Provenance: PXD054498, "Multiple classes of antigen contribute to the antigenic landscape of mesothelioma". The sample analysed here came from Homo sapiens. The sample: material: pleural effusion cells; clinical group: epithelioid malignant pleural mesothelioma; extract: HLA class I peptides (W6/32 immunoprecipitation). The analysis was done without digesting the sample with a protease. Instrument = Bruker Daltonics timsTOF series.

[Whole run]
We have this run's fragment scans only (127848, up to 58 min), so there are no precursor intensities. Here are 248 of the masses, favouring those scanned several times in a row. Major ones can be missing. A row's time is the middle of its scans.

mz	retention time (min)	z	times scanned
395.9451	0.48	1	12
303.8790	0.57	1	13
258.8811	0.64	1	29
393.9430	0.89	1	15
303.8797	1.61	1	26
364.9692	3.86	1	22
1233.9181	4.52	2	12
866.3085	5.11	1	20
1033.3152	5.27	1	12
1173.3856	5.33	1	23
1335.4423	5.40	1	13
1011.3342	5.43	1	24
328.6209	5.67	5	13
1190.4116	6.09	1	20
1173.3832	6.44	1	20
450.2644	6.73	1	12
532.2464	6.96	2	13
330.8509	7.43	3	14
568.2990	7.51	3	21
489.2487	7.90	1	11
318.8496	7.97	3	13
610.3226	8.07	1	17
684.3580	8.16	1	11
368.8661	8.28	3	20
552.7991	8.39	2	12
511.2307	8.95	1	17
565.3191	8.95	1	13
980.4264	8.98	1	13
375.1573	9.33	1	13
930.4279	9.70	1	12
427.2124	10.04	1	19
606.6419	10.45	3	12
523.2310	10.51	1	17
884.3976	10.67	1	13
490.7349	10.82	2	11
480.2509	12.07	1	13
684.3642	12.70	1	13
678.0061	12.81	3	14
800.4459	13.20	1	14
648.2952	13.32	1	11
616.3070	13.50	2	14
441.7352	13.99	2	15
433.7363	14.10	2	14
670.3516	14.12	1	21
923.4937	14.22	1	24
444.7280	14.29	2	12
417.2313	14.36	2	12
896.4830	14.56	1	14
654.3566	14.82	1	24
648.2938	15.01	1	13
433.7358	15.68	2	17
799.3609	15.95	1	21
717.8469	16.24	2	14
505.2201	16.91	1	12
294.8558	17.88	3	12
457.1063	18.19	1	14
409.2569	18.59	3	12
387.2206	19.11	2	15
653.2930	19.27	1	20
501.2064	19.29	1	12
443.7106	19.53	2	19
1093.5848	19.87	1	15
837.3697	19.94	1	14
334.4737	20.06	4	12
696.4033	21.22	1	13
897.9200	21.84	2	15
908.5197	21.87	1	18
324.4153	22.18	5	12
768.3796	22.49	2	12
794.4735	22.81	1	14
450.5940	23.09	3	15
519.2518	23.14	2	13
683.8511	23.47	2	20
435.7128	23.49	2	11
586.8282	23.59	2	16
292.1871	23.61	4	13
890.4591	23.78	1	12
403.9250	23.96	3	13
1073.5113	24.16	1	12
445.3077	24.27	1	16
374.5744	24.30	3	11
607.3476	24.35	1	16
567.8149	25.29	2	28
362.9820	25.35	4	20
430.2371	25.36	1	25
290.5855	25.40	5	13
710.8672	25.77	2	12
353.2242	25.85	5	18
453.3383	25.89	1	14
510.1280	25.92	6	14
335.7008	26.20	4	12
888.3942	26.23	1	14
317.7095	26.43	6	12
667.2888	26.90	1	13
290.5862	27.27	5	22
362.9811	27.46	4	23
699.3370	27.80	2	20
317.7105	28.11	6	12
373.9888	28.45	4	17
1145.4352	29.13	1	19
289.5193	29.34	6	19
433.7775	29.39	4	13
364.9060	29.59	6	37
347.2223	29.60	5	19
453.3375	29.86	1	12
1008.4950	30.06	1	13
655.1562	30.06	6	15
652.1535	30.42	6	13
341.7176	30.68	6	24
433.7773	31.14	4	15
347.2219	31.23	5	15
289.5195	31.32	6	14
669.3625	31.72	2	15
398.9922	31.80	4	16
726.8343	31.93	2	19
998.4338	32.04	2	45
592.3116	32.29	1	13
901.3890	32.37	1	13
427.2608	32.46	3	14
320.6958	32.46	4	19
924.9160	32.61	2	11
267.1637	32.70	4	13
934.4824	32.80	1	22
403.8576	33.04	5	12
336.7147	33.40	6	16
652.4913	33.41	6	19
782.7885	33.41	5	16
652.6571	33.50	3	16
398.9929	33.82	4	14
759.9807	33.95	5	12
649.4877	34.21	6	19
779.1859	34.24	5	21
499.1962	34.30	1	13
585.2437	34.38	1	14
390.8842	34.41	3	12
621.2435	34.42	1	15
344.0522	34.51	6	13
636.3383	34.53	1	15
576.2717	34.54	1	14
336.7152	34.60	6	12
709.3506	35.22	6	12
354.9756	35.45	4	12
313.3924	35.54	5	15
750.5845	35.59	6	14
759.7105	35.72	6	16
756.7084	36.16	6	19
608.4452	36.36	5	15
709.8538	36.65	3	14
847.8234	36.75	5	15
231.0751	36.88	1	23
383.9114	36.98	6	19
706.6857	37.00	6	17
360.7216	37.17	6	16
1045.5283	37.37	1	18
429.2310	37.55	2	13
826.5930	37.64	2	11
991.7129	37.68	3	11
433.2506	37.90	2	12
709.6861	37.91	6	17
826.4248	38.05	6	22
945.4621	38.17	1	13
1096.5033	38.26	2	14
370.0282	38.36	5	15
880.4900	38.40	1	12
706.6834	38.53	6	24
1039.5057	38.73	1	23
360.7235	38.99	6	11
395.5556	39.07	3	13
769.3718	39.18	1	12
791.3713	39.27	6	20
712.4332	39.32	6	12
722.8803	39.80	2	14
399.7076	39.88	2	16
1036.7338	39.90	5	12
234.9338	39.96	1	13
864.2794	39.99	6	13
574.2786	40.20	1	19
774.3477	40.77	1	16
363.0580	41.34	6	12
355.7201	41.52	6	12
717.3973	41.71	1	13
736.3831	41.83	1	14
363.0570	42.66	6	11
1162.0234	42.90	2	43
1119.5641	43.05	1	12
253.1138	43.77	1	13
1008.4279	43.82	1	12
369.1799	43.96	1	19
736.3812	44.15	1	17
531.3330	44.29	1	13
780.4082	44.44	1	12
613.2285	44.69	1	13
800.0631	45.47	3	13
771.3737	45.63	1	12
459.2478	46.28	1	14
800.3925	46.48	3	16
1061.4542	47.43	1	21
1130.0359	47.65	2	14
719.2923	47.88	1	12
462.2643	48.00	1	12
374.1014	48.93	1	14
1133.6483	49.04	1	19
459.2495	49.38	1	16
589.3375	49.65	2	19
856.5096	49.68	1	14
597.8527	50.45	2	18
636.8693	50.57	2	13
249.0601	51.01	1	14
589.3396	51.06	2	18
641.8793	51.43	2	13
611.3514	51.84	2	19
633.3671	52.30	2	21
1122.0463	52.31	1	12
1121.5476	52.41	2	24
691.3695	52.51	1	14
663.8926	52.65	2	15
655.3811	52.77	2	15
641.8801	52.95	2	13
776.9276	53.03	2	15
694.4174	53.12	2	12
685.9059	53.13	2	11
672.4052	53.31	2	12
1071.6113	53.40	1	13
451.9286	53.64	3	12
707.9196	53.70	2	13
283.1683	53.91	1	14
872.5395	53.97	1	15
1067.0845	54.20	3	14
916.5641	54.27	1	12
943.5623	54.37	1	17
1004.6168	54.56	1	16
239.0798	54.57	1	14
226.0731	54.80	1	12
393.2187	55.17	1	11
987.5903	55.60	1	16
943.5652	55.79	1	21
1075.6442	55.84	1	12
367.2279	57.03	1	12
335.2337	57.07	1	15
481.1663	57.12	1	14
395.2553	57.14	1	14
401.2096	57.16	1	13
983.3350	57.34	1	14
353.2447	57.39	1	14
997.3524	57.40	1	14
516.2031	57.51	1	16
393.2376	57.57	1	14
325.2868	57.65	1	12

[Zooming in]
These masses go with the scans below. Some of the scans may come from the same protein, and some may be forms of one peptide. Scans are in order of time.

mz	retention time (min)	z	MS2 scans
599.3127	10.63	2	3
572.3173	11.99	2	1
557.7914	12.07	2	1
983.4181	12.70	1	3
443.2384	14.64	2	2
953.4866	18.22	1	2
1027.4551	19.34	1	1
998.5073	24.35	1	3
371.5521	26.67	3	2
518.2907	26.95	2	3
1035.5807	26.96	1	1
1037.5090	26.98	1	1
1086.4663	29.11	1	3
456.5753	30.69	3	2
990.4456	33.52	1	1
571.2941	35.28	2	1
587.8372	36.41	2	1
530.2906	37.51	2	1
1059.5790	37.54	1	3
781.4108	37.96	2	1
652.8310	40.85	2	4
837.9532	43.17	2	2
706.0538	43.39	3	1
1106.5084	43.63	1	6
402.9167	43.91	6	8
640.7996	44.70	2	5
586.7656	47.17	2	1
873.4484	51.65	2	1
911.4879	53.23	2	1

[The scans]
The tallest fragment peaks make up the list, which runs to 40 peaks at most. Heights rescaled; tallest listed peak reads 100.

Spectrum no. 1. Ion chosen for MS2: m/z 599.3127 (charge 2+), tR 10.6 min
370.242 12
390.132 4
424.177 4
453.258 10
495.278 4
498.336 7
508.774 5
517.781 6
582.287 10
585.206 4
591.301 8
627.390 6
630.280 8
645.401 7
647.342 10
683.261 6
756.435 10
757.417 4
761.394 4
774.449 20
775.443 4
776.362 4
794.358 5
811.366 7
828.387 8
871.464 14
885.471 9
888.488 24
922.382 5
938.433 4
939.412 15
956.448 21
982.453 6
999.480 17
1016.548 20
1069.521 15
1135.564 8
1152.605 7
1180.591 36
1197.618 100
Fragment annotation: 424.18 y3 +NQY | 828.39 y6 +KFE | 956.45 y7 +Q | 1069.52 y8 +I | 370.24 b3 +KIQ | 498.34 b4 +K | 645.40 b5 +F | 774.45 b6 +E | 888.49 b7 +N | 1016.55 b8 +Q | 508.77 b8 2+ | 683.26 y5-NH3 | 811.37 y6-NH3 | 938.43 y7-H2O | 939.41 y7-NH3 | 627.39 b5-H2O | 756.44 b6-H2O | 757.42 b6-NH3 | 871.46 b7-NH3 | 1197.62 precursor | 775.44 b6 M+1
Candidate: KIQKFENQY
Chance of being right: 0.99
Protein: Interferon-induced GTP-binding protein Mx1 (MX1, P20591)

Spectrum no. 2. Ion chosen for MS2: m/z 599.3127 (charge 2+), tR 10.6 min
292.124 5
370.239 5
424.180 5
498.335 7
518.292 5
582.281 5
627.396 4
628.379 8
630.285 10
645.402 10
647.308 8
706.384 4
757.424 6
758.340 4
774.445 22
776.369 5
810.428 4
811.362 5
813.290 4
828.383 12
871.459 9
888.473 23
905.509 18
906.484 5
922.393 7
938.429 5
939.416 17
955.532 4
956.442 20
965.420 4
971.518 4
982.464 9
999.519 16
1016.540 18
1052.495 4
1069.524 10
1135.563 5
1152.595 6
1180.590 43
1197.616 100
Same precursor as scan 1 and at about the same time. Shared peaks include that scan's b4, b5, b6, b8, y3, y6, y7 and y8.
Fragment annotation: 424.18 y3 +NQY | 828.38 y6 +KFE | 956.44 y7 +Q | 1069.52 y8 +I | 370.24 b3 +KIQ | 498.34 b4 +K | 645.40 b5 +F | 774.45 b6 +E | 1016.54 b8 +NQ | 292.12 y2-H2O | 811.36 y6-NH3 | 938.43 y7-H2O | 939.42 y7-NH3 | 1052.50 y8-NH3 | 627.40 b5-H2O | 628.38 b5-NH3 | 757.42 b6-NH3 | 871.46 b7-NH3 | 999.52 b8-NH3 | 1197.62 precursor
Candidate: KIQKFENQY
Chance of being right: 0.99
Protein: Interferon-induced GTP-binding protein Mx1 (MX1, P20591)

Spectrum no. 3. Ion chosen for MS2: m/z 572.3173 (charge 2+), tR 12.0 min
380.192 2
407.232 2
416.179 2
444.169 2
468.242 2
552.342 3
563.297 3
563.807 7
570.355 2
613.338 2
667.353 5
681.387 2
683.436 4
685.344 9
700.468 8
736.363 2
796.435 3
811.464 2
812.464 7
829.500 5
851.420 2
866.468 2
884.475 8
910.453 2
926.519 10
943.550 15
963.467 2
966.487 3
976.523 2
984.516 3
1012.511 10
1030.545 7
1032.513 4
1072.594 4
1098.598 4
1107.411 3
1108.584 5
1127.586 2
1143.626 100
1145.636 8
Fragment annotation: 700.47 y6 | 829.50 y7 +E | 943.55 y8 +N | 1072.59 y9 +E | 444.17 b4 | 685.34 b6 +KL | 884.48 b8 +KA | 683.44 y6-NH3 | 926.52 y8-NH3 | 866.47 b8-H2O | 416.18 a4 | 563.81 precursor-NH3 2+ | 1143.63 precursor
Candidate: AENEKLKAQL
Chance of being right: 0.99
Protein: Protein phosphatase 1 regulatory subunit 12A (PPP1R12A, O14974)

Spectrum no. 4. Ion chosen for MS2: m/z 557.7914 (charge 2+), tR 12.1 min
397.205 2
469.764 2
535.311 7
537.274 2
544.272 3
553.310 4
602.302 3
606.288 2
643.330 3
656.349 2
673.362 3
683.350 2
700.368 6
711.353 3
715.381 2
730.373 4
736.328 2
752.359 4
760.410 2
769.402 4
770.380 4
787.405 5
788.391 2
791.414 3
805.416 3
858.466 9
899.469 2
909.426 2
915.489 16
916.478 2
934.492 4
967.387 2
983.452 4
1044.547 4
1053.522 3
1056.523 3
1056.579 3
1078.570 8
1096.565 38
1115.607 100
Fragment annotation: 397.21 y3 +SKY | 544.27 y4 +F | 730.37 y6 +SV | 858.47 y7 +K | 805.42 b7 | 553.31 b5-H2O | 700.37 b6-H2O | 787.41 b7-H2O | 788.39 b7-NH3 | 915.49 b8-H2O | 916.48 b8-NH3
Candidate: QQKSVFSKY
Chance of being right: 0.99
Protein: Antiviral innate immune response receptor RIG-I (RIGI, O95786)

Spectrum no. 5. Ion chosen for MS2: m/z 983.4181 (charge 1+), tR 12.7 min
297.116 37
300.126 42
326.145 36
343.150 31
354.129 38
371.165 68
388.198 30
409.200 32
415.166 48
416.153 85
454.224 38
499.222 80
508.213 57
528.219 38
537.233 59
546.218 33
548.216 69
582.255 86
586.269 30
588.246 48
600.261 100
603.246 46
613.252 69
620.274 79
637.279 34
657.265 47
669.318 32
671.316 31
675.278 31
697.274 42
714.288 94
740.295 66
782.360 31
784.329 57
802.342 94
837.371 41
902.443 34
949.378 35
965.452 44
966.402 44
Fragment annotation: 613.25 y5 | 300.13 b3 +GQN | 371.17 b4 +A | 499.22 b5 +Q | 600.26 b6 +T | 802.34 b8 +MA | 354.13 b4-NH3 | 582.26 b6-H2O | 714.29 b7-NH3 | 784.33 b8-H2O | 966.40 precursor-NH3
Candidate: GQNAQTMAY
Chance of being right: 0.99
Protein: Cold shock domain-containing protein E1 (CSDE1, O75534)

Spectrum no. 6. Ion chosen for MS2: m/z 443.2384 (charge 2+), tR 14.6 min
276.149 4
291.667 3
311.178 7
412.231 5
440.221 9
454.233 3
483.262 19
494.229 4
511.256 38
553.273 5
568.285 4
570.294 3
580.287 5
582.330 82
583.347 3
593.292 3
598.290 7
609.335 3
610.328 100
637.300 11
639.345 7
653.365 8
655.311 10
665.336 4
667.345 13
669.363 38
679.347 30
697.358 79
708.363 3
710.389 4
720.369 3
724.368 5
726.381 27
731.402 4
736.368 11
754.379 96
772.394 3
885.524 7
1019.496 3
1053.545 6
Fragment annotation: 276.15 y3 +SGL | 731.40 y7 | 311.18 b3 +GPR | 440.22 b4 +E | 511.26 b5 +A | 610.33 b6 +V | 697.36 b7 +S | 754.38 b8 +G | 494.23 b5-NH3 | 593.29 b6-NH3 | 679.35 b7-H2O | 736.37 b8-H2O | 412.23 a4 | 483.26 a5 | 582.33 a6 | 669.36 a7 | 726.38 a8 | 454.23 int. PREA
Candidate: GPREAVSGL
Chance of being right: 0.99
Protein: Transmembrane protein 39B (TMEM39B, Q9GZU3)

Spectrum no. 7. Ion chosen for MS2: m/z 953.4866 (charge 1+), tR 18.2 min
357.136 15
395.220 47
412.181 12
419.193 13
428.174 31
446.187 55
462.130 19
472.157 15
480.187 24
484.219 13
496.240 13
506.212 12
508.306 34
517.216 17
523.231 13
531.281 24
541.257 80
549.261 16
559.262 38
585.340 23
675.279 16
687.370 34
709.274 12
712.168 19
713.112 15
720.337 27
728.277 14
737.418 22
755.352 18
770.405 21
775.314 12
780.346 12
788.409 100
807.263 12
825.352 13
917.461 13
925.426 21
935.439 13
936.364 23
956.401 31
Fragment annotation: 395.22 y3 +KTF | 508.31 y4 +L | 737.42 y7 +TGA | 446.19 b5 | 559.26 b6 +L | 687.37 b7 +K | 788.41 b8 +T | 357.14 b4-H2O | 428.17 b5-H2O | 541.26 b6-H2O | 770.41 b8-H2O | 531.28 a6
Candidate: SETGALKTF
Chance of being right: 0.99
Protein: AP-2 complex subunit mu (AP2M1, Q96CW1)

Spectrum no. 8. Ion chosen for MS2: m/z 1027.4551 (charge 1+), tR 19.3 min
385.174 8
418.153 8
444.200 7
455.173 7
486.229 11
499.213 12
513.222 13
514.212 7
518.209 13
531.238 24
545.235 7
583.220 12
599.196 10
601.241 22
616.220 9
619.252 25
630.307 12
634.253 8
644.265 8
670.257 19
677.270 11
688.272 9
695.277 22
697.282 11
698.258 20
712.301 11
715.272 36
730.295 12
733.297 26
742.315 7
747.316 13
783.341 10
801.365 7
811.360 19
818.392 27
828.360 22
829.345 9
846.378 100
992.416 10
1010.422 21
Fragment annotation: 712.30 y6 | 811.36 y7 +V | 518.21 b5 | 619.25 b6 +T | 733.30 b7 +N | 846.38 b8 +L | 695.28 y6-NH3 | 385.17 b4-H2O | 601.24 b6-H2O | 715.27 b7-H2O | 828.36 b8-H2O | 829.35 b8-NH3 | 818.39 a8 | 1010.42 precursor-NH3 | 418.15 int. SDTN | 444.20 int. DTNL
Candidate: SEVSDTNLY
Chance of being right: 0.99
Protein: Antiviral innate immune response receptor RIG-I (RIGI, O95786)

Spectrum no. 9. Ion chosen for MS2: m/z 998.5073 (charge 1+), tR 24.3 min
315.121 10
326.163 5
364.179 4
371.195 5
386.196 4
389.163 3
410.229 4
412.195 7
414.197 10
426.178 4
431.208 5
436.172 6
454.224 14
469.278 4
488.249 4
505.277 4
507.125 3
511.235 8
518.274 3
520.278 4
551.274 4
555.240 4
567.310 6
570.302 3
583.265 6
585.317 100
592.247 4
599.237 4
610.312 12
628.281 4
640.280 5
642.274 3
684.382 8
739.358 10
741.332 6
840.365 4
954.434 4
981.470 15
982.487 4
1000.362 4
Fragment annotation: 488.25 y4 | 585.32 y5 +P | 684.38 y6 +V | 315.12 b3 +AEN | 414.20 b4 +V | 511.24 b5 +P | 610.31 b6 +V | 739.36 b7 +E | 567.31 y5-H2O | 386.20 a4 | 981.47 precursor-NH3 | 326.16 int. PVE | 410.23 int. NVPV | 454.22 int. PVEQ | 982.49 precursor-NH3 M+1
Candidate: AENVPVEQI
Chance of being right: 0.99
Protein: Antiviral innate immune response receptor RIG-I (RIGI, O95786)

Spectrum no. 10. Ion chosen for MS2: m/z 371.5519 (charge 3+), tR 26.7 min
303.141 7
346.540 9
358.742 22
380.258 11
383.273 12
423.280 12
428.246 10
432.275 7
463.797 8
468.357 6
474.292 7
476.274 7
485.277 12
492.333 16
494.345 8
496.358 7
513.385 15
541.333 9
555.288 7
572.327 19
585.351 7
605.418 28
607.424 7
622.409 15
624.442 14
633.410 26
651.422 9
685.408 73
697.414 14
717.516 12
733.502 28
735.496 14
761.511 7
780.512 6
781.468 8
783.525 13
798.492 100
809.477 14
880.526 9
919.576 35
Fragment annotation: 303.14 y2 +HF | 572.33 y4 +RL | 685.41 y5 +I | 798.49 y6 +L | 463.80 y7 2+ +K | 428.25 b4 | 541.33 b5 +I | 474.29 b8 2+ +RLH | 781.47 y6-NH3 | 383.27 int. LIR | 496.36 int. LIRL
Candidate: GEKLIRLHF
Chance of being right: 0.99
Protein: Interferon-induced GTP-binding protein Mx1 (MX1, P20591)

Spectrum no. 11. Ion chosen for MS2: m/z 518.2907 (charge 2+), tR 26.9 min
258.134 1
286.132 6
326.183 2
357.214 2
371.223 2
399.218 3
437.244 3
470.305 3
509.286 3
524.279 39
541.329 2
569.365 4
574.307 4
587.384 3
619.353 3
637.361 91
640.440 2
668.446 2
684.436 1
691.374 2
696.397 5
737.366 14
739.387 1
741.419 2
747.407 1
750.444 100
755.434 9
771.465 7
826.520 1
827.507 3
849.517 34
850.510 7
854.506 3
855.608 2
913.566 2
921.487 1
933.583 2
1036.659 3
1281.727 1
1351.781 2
Fragment annotation: 437.24 y3 +RVY | 524.28 y4 +S | 637.36 y5 +I | 750.44 y6 +L | 849.52 y7 +V | 286.13 b3 +GEV | 399.22 b4 +L | 755.43 b7 +ISR | 854.51 b8 +V | 619.35 y5-H2O | 258.13 a3 | 371.22 a4 | 509.29 precursor-H2O 2+ | 470.31 int. LISR | 850.51 y7 M+1
Candidate: GEVLISRVY
Chance of being right: 0.99
Protein: AP-2 complex subunit mu (AP2M1, Q96CW1)

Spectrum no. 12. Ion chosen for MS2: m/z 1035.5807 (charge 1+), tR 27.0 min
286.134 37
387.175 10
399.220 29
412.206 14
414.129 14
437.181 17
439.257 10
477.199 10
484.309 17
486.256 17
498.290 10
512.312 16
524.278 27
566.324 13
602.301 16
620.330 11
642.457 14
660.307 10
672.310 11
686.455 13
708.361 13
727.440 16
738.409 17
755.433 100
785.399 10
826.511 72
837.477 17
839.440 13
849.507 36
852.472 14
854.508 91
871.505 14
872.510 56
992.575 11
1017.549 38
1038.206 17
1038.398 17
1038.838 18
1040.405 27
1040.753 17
Same neutral mass as scan 11, at another charge and at about the same time. Recurring here: that scan's b3, b4, b7, b8, y4 and y7.
Fragment annotation: 524.28 y4 | 849.51 y7 +VLI | 286.13 b3 +GEV | 399.22 b4 +L | 512.31 b5 +I | 755.43 b7 +SR | 854.51 b8 +V | 620.33 y5-NH3 | 738.41 b7-NH3 | 837.48 b8-NH3 | 484.31 a5 | 727.44 a7 | 826.51 a8 | 1017.55 precursor-H2O
Candidate: GEVLISRVY
Chance of being right: 0.99
Protein: AP-2 complex subunit mu (AP2M1, Q96CW1)

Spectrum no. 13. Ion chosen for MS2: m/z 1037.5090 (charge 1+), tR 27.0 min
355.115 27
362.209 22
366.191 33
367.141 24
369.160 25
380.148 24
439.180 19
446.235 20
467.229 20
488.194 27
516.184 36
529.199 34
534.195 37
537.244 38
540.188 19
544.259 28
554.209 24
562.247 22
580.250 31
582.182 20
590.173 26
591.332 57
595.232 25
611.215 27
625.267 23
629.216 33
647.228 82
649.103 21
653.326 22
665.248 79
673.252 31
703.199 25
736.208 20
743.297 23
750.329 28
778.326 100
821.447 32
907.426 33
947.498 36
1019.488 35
Fragment annotation: 591.33 y5 | 821.45 y7 +TE | 534.20 b5 | 665.25 b6 +M | 778.33 b7 +L | 516.18 b5-H2O | 647.23 b6-H2O | 750.33 a7 | 1019.49 precursor-H2O
Candidate: SETESMLKI
Chance of being right: 0.98
Protein: Leukotriene A-4 hydrolase (LTA4H, P09960)

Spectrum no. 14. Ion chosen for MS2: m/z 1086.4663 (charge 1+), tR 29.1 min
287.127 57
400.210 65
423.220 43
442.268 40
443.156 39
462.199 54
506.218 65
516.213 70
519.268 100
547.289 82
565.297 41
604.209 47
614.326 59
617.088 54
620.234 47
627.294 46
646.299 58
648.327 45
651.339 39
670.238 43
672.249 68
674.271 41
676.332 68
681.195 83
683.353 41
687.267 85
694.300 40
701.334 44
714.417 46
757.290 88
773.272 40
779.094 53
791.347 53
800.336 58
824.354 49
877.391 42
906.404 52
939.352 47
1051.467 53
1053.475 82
Fragment annotation: 687.27 y5 | 800.34 y6 +L | 287.13 b3 +GTQ | 400.21 b4 +L | 547.29 b5 +F | 676.33 b6 +E | 791.35 b7 +D | 670.24 y5-NH3 | 648.33 a6
Candidate: GTQLFEDNY
Chance of being right: 0.99
Protein: Receptor tyrosine-protein kinase erbB-2 (ERBB2, P04626)

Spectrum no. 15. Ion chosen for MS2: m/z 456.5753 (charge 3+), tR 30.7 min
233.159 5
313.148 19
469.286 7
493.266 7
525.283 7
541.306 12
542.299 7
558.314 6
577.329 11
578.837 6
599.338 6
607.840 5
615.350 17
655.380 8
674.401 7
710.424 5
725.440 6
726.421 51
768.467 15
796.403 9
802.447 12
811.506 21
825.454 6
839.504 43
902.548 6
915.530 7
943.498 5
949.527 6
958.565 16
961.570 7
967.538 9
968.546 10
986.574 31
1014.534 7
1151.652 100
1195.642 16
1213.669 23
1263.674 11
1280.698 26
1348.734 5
Fragment annotation: 313.15 y2 +FF | 967.54 y7 | 1151.65 y9 +AL | 1280.70 y10 +E | 949.53 y7-H2O | 1263.67 y10-NH3 | 796.40 b7-H2O | 469.29 int. ALQR | 542.30 int. QREK | 968.55 y7 M+1
Candidate: SEALQREKIFF
Chance of being right: 0.99
Protein: Interferon-induced GTP-binding protein Mx1 (MX1, P20591)

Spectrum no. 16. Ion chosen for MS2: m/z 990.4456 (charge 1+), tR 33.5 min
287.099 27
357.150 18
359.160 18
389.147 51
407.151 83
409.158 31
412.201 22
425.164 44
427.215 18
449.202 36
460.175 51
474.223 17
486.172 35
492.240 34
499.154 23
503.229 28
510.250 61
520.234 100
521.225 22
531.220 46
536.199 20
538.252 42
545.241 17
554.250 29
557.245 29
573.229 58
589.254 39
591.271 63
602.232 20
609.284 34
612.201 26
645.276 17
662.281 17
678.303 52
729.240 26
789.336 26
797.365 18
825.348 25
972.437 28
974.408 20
Fragment annotation: 425.16 b4 | 538.25 b5 +I | 609.28 b6 +A | 825.35 b8 +SE | 407.15 b4-H2O | 520.23 b5-H2O | 591.27 b6-H2O | 678.30 b7-H2O | 510.25 a5 | 797.37 a8 | 972.44 precursor-H2O
Candidate: SYSSIASEF
Chance of being right: 0.90
Protein: Protein disulfide-isomerase TMX3 (TMX3, Q96JJ7)

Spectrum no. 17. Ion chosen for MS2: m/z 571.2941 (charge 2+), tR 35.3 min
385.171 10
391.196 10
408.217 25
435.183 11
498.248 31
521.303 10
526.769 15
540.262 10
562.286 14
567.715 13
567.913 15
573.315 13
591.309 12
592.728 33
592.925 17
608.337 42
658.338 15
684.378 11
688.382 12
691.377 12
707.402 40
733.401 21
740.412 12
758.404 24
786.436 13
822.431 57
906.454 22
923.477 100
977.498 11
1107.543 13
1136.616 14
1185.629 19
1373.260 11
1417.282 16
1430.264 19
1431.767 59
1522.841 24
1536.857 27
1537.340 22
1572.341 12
Fragment annotation: 408.22 y3 +KNF | 521.30 y4 +I | 608.34 y5 +S | 707.40 y6 +V | 822.43 y7 +D | 923.48 y8 +T | 435.18 b4 | 391.20 y3-NH3 | 591.31 y5-NH3 | 906.45 y8-NH3 | 526.77 y9-H2O 2+ | 562.29 precursor-H2O 2+
Candidate: AFTDVSIKNF
Chance of being right: 0.99
Protein: Interferon-induced GTP-binding protein Mx1 (MX1, P20591)

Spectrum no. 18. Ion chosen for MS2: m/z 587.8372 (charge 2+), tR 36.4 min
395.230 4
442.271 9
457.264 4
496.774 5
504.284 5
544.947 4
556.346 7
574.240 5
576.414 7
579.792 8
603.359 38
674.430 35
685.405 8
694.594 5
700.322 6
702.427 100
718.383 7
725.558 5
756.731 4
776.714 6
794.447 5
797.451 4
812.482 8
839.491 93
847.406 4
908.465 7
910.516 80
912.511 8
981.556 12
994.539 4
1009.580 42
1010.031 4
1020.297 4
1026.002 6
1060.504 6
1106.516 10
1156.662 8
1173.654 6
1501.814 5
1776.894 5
Fragment annotation: 504.28 b4 | 603.36 b5 +V | 702.43 b6 +V | 839.49 b7 +H | 910.52 b8 +A | 1009.58 b9 +V | 685.41 b6-NH3 | 496.77 b9-NH3 2+ | 674.43 a6
Candidate: RYLAVVHAVF
Chance of being right: 0.99
Protein: C-C chemokine receptor type 5 (CCR5, P51681)

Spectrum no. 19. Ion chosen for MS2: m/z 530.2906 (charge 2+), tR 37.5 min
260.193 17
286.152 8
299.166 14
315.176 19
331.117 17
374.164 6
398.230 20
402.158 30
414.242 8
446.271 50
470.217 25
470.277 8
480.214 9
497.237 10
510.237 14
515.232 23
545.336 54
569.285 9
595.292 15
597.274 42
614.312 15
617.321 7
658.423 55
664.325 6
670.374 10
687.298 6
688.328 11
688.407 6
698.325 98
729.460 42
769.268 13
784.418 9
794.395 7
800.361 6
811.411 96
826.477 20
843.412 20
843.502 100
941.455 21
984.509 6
Fragment annotation: 260.19 y2 +KI | 446.27 y3 +W | 545.34 y4 +V | 658.42 y5 +I | 729.46 y6 +A | 843.50 y7 +N | 331.12 b3 +SEN | 402.16 b4 +A | 515.23 b5 +I | 614.31 b6 +V | 826.48 y7-NH3 | 497.24 b5-H2O | 597.27 b6-NH3 | 374.16 a4 | 286.15 int. VW | 299.17 int. NAI | 315.18 int. WK | 398.23 int. NAIV | 414.24 int. VWK | 470.28 int. AIVW
Candidate: SENAIVWKI
Chance of being right: 0.99
Protein: AP-2 complex subunit mu (AP2M1, Q96CW1)

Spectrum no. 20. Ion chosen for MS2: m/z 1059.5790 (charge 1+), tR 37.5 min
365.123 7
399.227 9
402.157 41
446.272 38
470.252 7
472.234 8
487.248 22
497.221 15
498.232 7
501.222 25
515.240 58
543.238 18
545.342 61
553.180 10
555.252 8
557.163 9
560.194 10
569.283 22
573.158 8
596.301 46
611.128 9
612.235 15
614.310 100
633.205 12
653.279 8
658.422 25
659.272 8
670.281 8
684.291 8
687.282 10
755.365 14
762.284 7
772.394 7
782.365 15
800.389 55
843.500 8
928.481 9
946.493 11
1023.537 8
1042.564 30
The same neutral mass as scan 19, in a different charge state and at about the same time. The peaks in common include scan 19's b4, b5, b6, y3, y4, y5 and y7.
Fragment annotation: 446.27 y3 +WKI | 545.34 y4 +V | 658.42 y5 +I | 843.50 y7 +NA | 402.16 b4 | 515.24 b5 +I | 614.31 b6 +V | 800.39 b7 +W | 928.48 b8 +K | 596.30 b6-H2O | 782.37 b7-H2O | 487.25 a5 | 772.39 a7
Candidate: SENAIVWKI
Chance of being right: 0.99
Protein: AP-2 complex subunit mu (AP2M1, Q96CW1)

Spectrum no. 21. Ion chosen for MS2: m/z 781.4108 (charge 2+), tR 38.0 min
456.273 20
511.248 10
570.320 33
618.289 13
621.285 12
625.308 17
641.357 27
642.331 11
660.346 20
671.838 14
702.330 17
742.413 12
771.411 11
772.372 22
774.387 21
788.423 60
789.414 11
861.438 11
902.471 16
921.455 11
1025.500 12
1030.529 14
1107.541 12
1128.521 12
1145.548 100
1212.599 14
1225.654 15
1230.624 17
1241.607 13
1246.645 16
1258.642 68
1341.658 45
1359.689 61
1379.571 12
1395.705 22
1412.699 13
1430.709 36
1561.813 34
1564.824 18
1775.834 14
Fragment annotation: 660.35 y6 | 774.39 y7 +N | 921.46 y8 +F | 456.27 b4 | 570.32 b5 +N | 641.36 b6 +A | 788.42 b7 +F | 902.47 b8 +N | 1030.53 b9 +Q | 1145.55 b10 +D | 1258.64 b11 +I | 1359.69 b12 +T | 1430.71 b13 +A | 642.33 y6-H2O | 771.41 b7-NH3 | 1128.52 b10-NH3 | 1241.61 b11-NH3 | 621.29 b11-NH3 2+ | 1341.66 b12-H2O | 671.84 b12-NH3 2+ | 1412.70 b13-H2O | 1230.62 a11 | 772.37 precursor-H2O 2+ | 1561.81 precursor | 789.41 b7 M+1
Candidate: IDKVNAFNQDITAL
Chance of being right: 0.99
Protein: Interferon-induced GTP-binding protein Mx1 (MX1, P20591)

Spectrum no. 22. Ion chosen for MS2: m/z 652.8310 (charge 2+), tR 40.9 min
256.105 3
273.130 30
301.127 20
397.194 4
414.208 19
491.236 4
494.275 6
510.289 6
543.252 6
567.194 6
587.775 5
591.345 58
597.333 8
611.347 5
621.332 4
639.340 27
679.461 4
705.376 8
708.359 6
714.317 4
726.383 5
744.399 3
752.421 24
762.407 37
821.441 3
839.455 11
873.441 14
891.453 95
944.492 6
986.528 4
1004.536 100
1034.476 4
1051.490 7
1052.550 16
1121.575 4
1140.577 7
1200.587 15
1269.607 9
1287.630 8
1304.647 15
Fragment annotation: 591.35 y5 | 705.38 y6 +N | 762.41 y7 +G | 891.45 y8 +E | 1004.54 y9 +I | 301.13 b2 +NW | 414.21 b3 +I | 543.25 b4 +E | 714.32 b6 +GN | 1052.55 b9 +PKL | 744.40 y7-H2O | 873.44 y8-H2O | 986.53 y9-H2O | 1121.58 b10-H2O | 273.13 a2 | 1304.65 precursor
Candidate: NWIEGNPKLSF
Chance of being right: 0.99
Protein: Antiviral innate immune response receptor RIG-I (RIGI, O95786)

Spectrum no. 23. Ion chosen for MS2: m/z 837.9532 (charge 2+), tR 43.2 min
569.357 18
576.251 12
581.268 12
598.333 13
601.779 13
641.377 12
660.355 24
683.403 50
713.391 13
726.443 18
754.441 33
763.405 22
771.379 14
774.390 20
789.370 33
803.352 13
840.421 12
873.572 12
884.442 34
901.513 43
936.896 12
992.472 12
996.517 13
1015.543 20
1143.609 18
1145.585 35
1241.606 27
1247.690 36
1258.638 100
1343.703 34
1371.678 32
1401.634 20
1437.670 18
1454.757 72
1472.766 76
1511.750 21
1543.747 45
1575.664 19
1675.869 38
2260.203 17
Against scan 21, the neutral mass is about 113.08 Da heavier. Shared peaks include that scan's y6 and y7. Shifted by that mass: scan 21's b4 to 569.36 (b5 here), b5 to 683.40 (b6 here), b6 to 754.44 (b7 here), b7 to 901.51 (b8 here), b8 to 1015.54 (b9 here).
Fragment annotation: 660.36 y6 | 774.39 y7 +N | 992.47 y9 +AF | 569.36 b5 | 683.40 b6 +N | 754.44 b7 +A | 901.51 b8 +F | 1015.54 b9 +N | 1143.61 b10 +Q | 1258.64 b11 +D | 1371.68 b12 +I | 1472.77 b13 +T | 1241.61 b11-NH3 | 1454.76 b13-H2O | 763.41 b14-H2O 2+ | 726.44 a7
Candidate: LIDKVNAFNQDITAL
Chance of being right: 0.99
Protein: Interferon-induced GTP-binding protein Mx1 (MX1, P20591)

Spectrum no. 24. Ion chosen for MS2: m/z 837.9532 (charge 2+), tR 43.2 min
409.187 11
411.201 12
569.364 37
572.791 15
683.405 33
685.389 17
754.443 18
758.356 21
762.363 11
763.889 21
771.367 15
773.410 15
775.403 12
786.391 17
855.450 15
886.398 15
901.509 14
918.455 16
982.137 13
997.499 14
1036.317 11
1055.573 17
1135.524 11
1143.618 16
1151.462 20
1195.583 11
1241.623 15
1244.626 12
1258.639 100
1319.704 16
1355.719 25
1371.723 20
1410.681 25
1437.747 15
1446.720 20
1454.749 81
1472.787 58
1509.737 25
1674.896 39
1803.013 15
Same precursor as scan 23 and at about the same time. Shared peaks include scan 23's b5, b6, b7, b8, b10 and b11.
Fragment annotation: 569.36 b5 | 683.41 b6 +N | 754.44 b7 +A | 901.51 b8 +F | 1143.62 b10 +NQ | 1258.64 b11 +D | 1371.72 b12 +I | 1241.62 b11-NH3 | 1454.75 b13-H2O | 763.89 b14-NH3 2+ | 1674.90 precursor
Candidate: LIDKVNAFNQDITAL
Chance of being right: 0.99
Protein: Interferon-induced GTP-binding protein Mx1 (MX1, P20591)

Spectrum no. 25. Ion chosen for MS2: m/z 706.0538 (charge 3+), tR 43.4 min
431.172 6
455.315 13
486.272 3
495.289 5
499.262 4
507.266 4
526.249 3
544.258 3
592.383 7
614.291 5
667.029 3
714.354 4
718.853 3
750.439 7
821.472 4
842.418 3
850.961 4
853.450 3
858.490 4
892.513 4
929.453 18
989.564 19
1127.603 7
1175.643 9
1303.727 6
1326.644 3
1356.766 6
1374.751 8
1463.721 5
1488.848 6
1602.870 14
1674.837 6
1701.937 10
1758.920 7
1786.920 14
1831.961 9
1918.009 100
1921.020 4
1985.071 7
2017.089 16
Fragment annotation: 455.32 y4 | 592.38 y5 +H | 750.44 y7 +AS | 821.47 y8 +A | 892.51 y9 +A | 989.56 y10 +P | 495.29 y10 2+ | 1175.64 y12 +AD | 1303.73 y13 +K | 1374.75 y14 +A | 1602.87 y16 +DI | 1701.94 y17 +V | 1918.01 y19 +SE | 2017.09 y20 +V | 1127.60 b11 | 1758.92 b18 | 1985.07 b20 +LL | 486.27 y10-H2O 2+ | 1356.77 y14-H2O | 431.17 int. SEVD
Candidate: VVSEVDIAKADPAAASHPLLL
Chance of being right: 0.99
Protein: Interferon-induced GTP-binding protein Mx1 (MX1, P20591)

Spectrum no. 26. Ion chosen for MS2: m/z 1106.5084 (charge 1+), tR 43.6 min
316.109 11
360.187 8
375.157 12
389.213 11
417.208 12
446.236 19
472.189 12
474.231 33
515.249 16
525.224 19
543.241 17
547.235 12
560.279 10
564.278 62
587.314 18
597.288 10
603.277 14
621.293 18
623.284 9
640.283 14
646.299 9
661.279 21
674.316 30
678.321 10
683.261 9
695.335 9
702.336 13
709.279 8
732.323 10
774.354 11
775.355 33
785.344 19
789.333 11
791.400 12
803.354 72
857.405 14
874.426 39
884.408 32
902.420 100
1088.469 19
Fragment annotation: 564.28 y4 | 621.29 y5 +G | 678.32 y6 +G | 791.40 y7 +L | 316.11 b3 +AED | 543.24 b6 +LGG | 640.28 b7 +P | 803.35 b8 +Y | 902.42 b9 +V | 525.22 b6-H2O | 785.34 b8-H2O | 884.41 b9-H2O | 515.25 a6 | 775.36 a8 | 874.43 a9 | 1088.47 precursor-H2O | 360.19 int. PYV | 417.21 int. GPYV
Candidate: AEDLGGPYVW
Chance of being right: 0.99
Protein: Leukotriene A-4 hydrolase (LTA4H, P09960)

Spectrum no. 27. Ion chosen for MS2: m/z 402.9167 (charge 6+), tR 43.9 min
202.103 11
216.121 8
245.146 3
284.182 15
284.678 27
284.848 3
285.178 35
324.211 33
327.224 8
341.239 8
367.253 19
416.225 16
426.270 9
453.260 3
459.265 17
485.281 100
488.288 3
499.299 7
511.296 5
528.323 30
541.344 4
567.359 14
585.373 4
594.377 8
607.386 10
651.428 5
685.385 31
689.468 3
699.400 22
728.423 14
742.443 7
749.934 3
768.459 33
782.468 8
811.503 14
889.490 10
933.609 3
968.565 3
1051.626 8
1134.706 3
Fragment annotation: -
Candidate: no reliable match

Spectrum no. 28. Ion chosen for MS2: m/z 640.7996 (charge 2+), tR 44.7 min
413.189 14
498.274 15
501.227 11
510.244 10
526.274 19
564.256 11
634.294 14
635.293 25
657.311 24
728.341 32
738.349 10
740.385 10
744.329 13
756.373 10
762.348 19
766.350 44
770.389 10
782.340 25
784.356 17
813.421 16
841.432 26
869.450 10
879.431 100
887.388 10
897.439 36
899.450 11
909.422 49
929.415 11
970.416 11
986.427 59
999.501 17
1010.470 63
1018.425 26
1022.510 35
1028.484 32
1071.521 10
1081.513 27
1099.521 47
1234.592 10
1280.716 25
Fragment annotation: 634.29 y5 | 762.35 y6 +Q | 909.42 y7 +F | 1022.51 y8 +I | 784.36 b6 | 897.44 b7 +L | 1028.48 b8 +M | 1099.52 b9 +A | 501.23 b4-H2O | 766.35 b6-H2O | 879.43 b7-H2O | 1010.47 b8-H2O | 1081.51 b9-H2O | 869.45 a7 | 1071.52 a9 | 413.19 int. FQH | 510.24 int. QHLM | 526.27 int. IFQH
Candidate: EEIFQHLMAY
Chance of being right: 0.99
Protein: Interferon-induced GTP-binding protein Mx1 (MX1, P20591)

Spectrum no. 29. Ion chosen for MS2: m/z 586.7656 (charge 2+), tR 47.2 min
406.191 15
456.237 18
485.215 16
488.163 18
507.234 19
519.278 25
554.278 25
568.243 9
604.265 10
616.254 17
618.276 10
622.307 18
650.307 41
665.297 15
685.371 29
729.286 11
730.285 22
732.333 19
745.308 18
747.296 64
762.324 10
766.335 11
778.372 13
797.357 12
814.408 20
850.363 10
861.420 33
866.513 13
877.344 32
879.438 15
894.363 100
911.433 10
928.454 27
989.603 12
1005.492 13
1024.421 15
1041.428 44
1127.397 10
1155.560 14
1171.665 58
Fragment annotation: 685.37 y5 | 814.41 y6 +E | 928.45 y7 +N | 488.16 b4 | 616.25 b5 +K | 747.30 b6 +M | 894.36 b7 +F | 1041.43 b8 +F | 911.43 y7-NH3 | 729.29 b6-H2O | 877.34 b7-NH3 | 554.28 int. KMFF
Candidate: DENEKMFFL
Chance of being right: 0.99
Protein: Interferon-induced GTP-binding protein Mx1 (MX1, P20591)

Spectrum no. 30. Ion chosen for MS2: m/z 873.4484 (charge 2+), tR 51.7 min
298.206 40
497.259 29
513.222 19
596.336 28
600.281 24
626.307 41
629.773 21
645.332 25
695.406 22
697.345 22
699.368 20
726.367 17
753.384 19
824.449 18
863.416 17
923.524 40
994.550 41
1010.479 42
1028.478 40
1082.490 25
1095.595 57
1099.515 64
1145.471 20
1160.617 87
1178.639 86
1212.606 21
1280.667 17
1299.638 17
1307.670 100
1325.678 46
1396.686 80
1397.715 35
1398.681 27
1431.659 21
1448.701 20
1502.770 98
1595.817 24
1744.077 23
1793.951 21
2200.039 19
Fragment annotation: 1448.70 y14 | 298.21 b3 +VVV | 596.34 b6 +PSN | 695.41 b7 +V | 923.52 b9 +DI | 994.55 b10 +A | 1095.60 b11 +T | 1325.68 b13 +TE | 1396.69 b14 +A | 1431.66 y14-NH3 | 1178.64 b12-H2O | 1307.67 b13-H2O | 513.22 int. PSNVD | 626.31 int. PSNVDI
Candidate: VVVPSNVDIATTEALSM
Chance of being right: 0.99
Protein: Interferon-induced GTP-binding protein Mx1 (MX1, P20591)

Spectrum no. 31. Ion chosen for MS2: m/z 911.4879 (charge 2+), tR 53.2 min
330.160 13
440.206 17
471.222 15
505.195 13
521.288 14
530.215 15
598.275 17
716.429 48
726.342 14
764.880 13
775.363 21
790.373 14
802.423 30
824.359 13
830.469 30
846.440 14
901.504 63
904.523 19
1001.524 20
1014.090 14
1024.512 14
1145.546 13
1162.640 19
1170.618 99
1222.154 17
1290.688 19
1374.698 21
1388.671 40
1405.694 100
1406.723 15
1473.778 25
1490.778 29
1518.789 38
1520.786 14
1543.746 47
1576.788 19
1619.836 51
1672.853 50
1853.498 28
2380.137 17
Relative to scan 23, the neutral mass is about 147.07 Da heavier. Shifted by that mass: scan 23's b5 to 716.43 (b6 here), b6 to 830.47 (b7 here), b7 to 901.50 (b8 here), b10 to 1290.69 (b11 here), b11 to 1405.69 (b12 here).
Fragment annotation: 716.43 b6 | 830.47 b7 +N | 901.50 b8 +A | 1162.64 b10 +FN | 1290.69 b11 +Q | 1405.69 b12 +D | 1518.79 b13 +I | 1619.84 b14 +T | 1388.67 b12-NH3 | 1672.85 b15-H2O | 1490.78 a13 | 330.16 int. DIT | 471.22 int. NQDI | 505.20 int. FNQD
Candidate: FLIDKVNAFNQDITAL
Chance of being right: 0.99
Protein: Interferon-induced GTP-binding protein Mx1 (MX1, P20591)

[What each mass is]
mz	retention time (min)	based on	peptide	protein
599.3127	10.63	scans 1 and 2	KIQKFENQY	MX1
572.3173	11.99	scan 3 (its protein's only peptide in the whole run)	AENEKLKAQL	PPP1R12A (rests on one peptide)
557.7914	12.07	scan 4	QQKSVFSKY	RIGI
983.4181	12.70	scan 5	GQNAQTMAY	CSDE1
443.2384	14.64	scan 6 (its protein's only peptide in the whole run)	GPREAVSGL	TMEM39B (rests on one peptide)
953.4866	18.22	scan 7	SETGALKTF	AP2M1
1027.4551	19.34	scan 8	SEVSDTNLY	RIGI
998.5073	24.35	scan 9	AENVPVEQI	RIGI
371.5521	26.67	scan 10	GEKLIRLHF	MX1
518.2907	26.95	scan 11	GEVLISRVY	AP2M1
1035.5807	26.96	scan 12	GEVLISRVY	AP2M1
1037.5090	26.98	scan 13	SETESMLKI	LTA4H
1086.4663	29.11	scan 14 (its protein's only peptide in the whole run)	GTQLFEDNY	ERBB2 (rests on one peptide)
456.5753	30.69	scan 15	SEALQREKIFF	MX1
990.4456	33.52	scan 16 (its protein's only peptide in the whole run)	SYSSIASEF	TMX3 (rests on one peptide)
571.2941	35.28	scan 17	AFTDVSIKNF	MX1
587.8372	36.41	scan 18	RYLAVVHAVF	CCR5
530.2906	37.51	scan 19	SENAIVWKI	AP2M1
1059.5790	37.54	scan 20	SENAIVWKI	AP2M1
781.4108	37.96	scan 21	IDKVNAFNQDITAL	MX1
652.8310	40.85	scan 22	NWIEGNPKLSF	RIGI
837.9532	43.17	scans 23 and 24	LIDKVNAFNQDITAL	MX1
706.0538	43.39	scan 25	VVSEVDIAKADPAAASHPLLL	MX1
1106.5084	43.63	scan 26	AEDLGGPYVW	LTA4H
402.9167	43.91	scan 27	unknown	-
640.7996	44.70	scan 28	EEIFQHLMAY	MX1
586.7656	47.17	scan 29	DENEKMFFL	MX1
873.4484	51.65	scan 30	VVVPSNVDIATTEALSM	MX1
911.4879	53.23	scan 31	FLIDKVNAFNQDITAL	MX1

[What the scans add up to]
- Scans 1, 2, 10, 15, 17, 21, 23, 24, 25, 28, 29, 30 and 31: 11 peptides of Interferon-induced GTP-binding protein Mx1 (MX1, P20591). These scans cover residues 2-22, 215-231, 293-303, 367-389, 432-440, 483-492, 517-525 and 575-584 of its 662 residues.
- Scans 4, 8, 9 and 22: 4 peptides of Antiviral innate immune response receptor RIG-I (RIGI, O95786). These scans cover residues 230-238, 305-313, 329-337 and 645-655 of its 925 residues.
- Scans 7, 11, 12, 19 and 20: 3 peptides of AP-2 complex subunit mu (AP2M1, Q96CW1). These scans cover residues 12-20, 124-132 and 347-355 of its 435 residues.
- Scans 13 and 26: 2 peptides of Leukotriene A-4 hydrolase (LTA4H, P09960). These scans cover residues 236-254 of its 611 residues.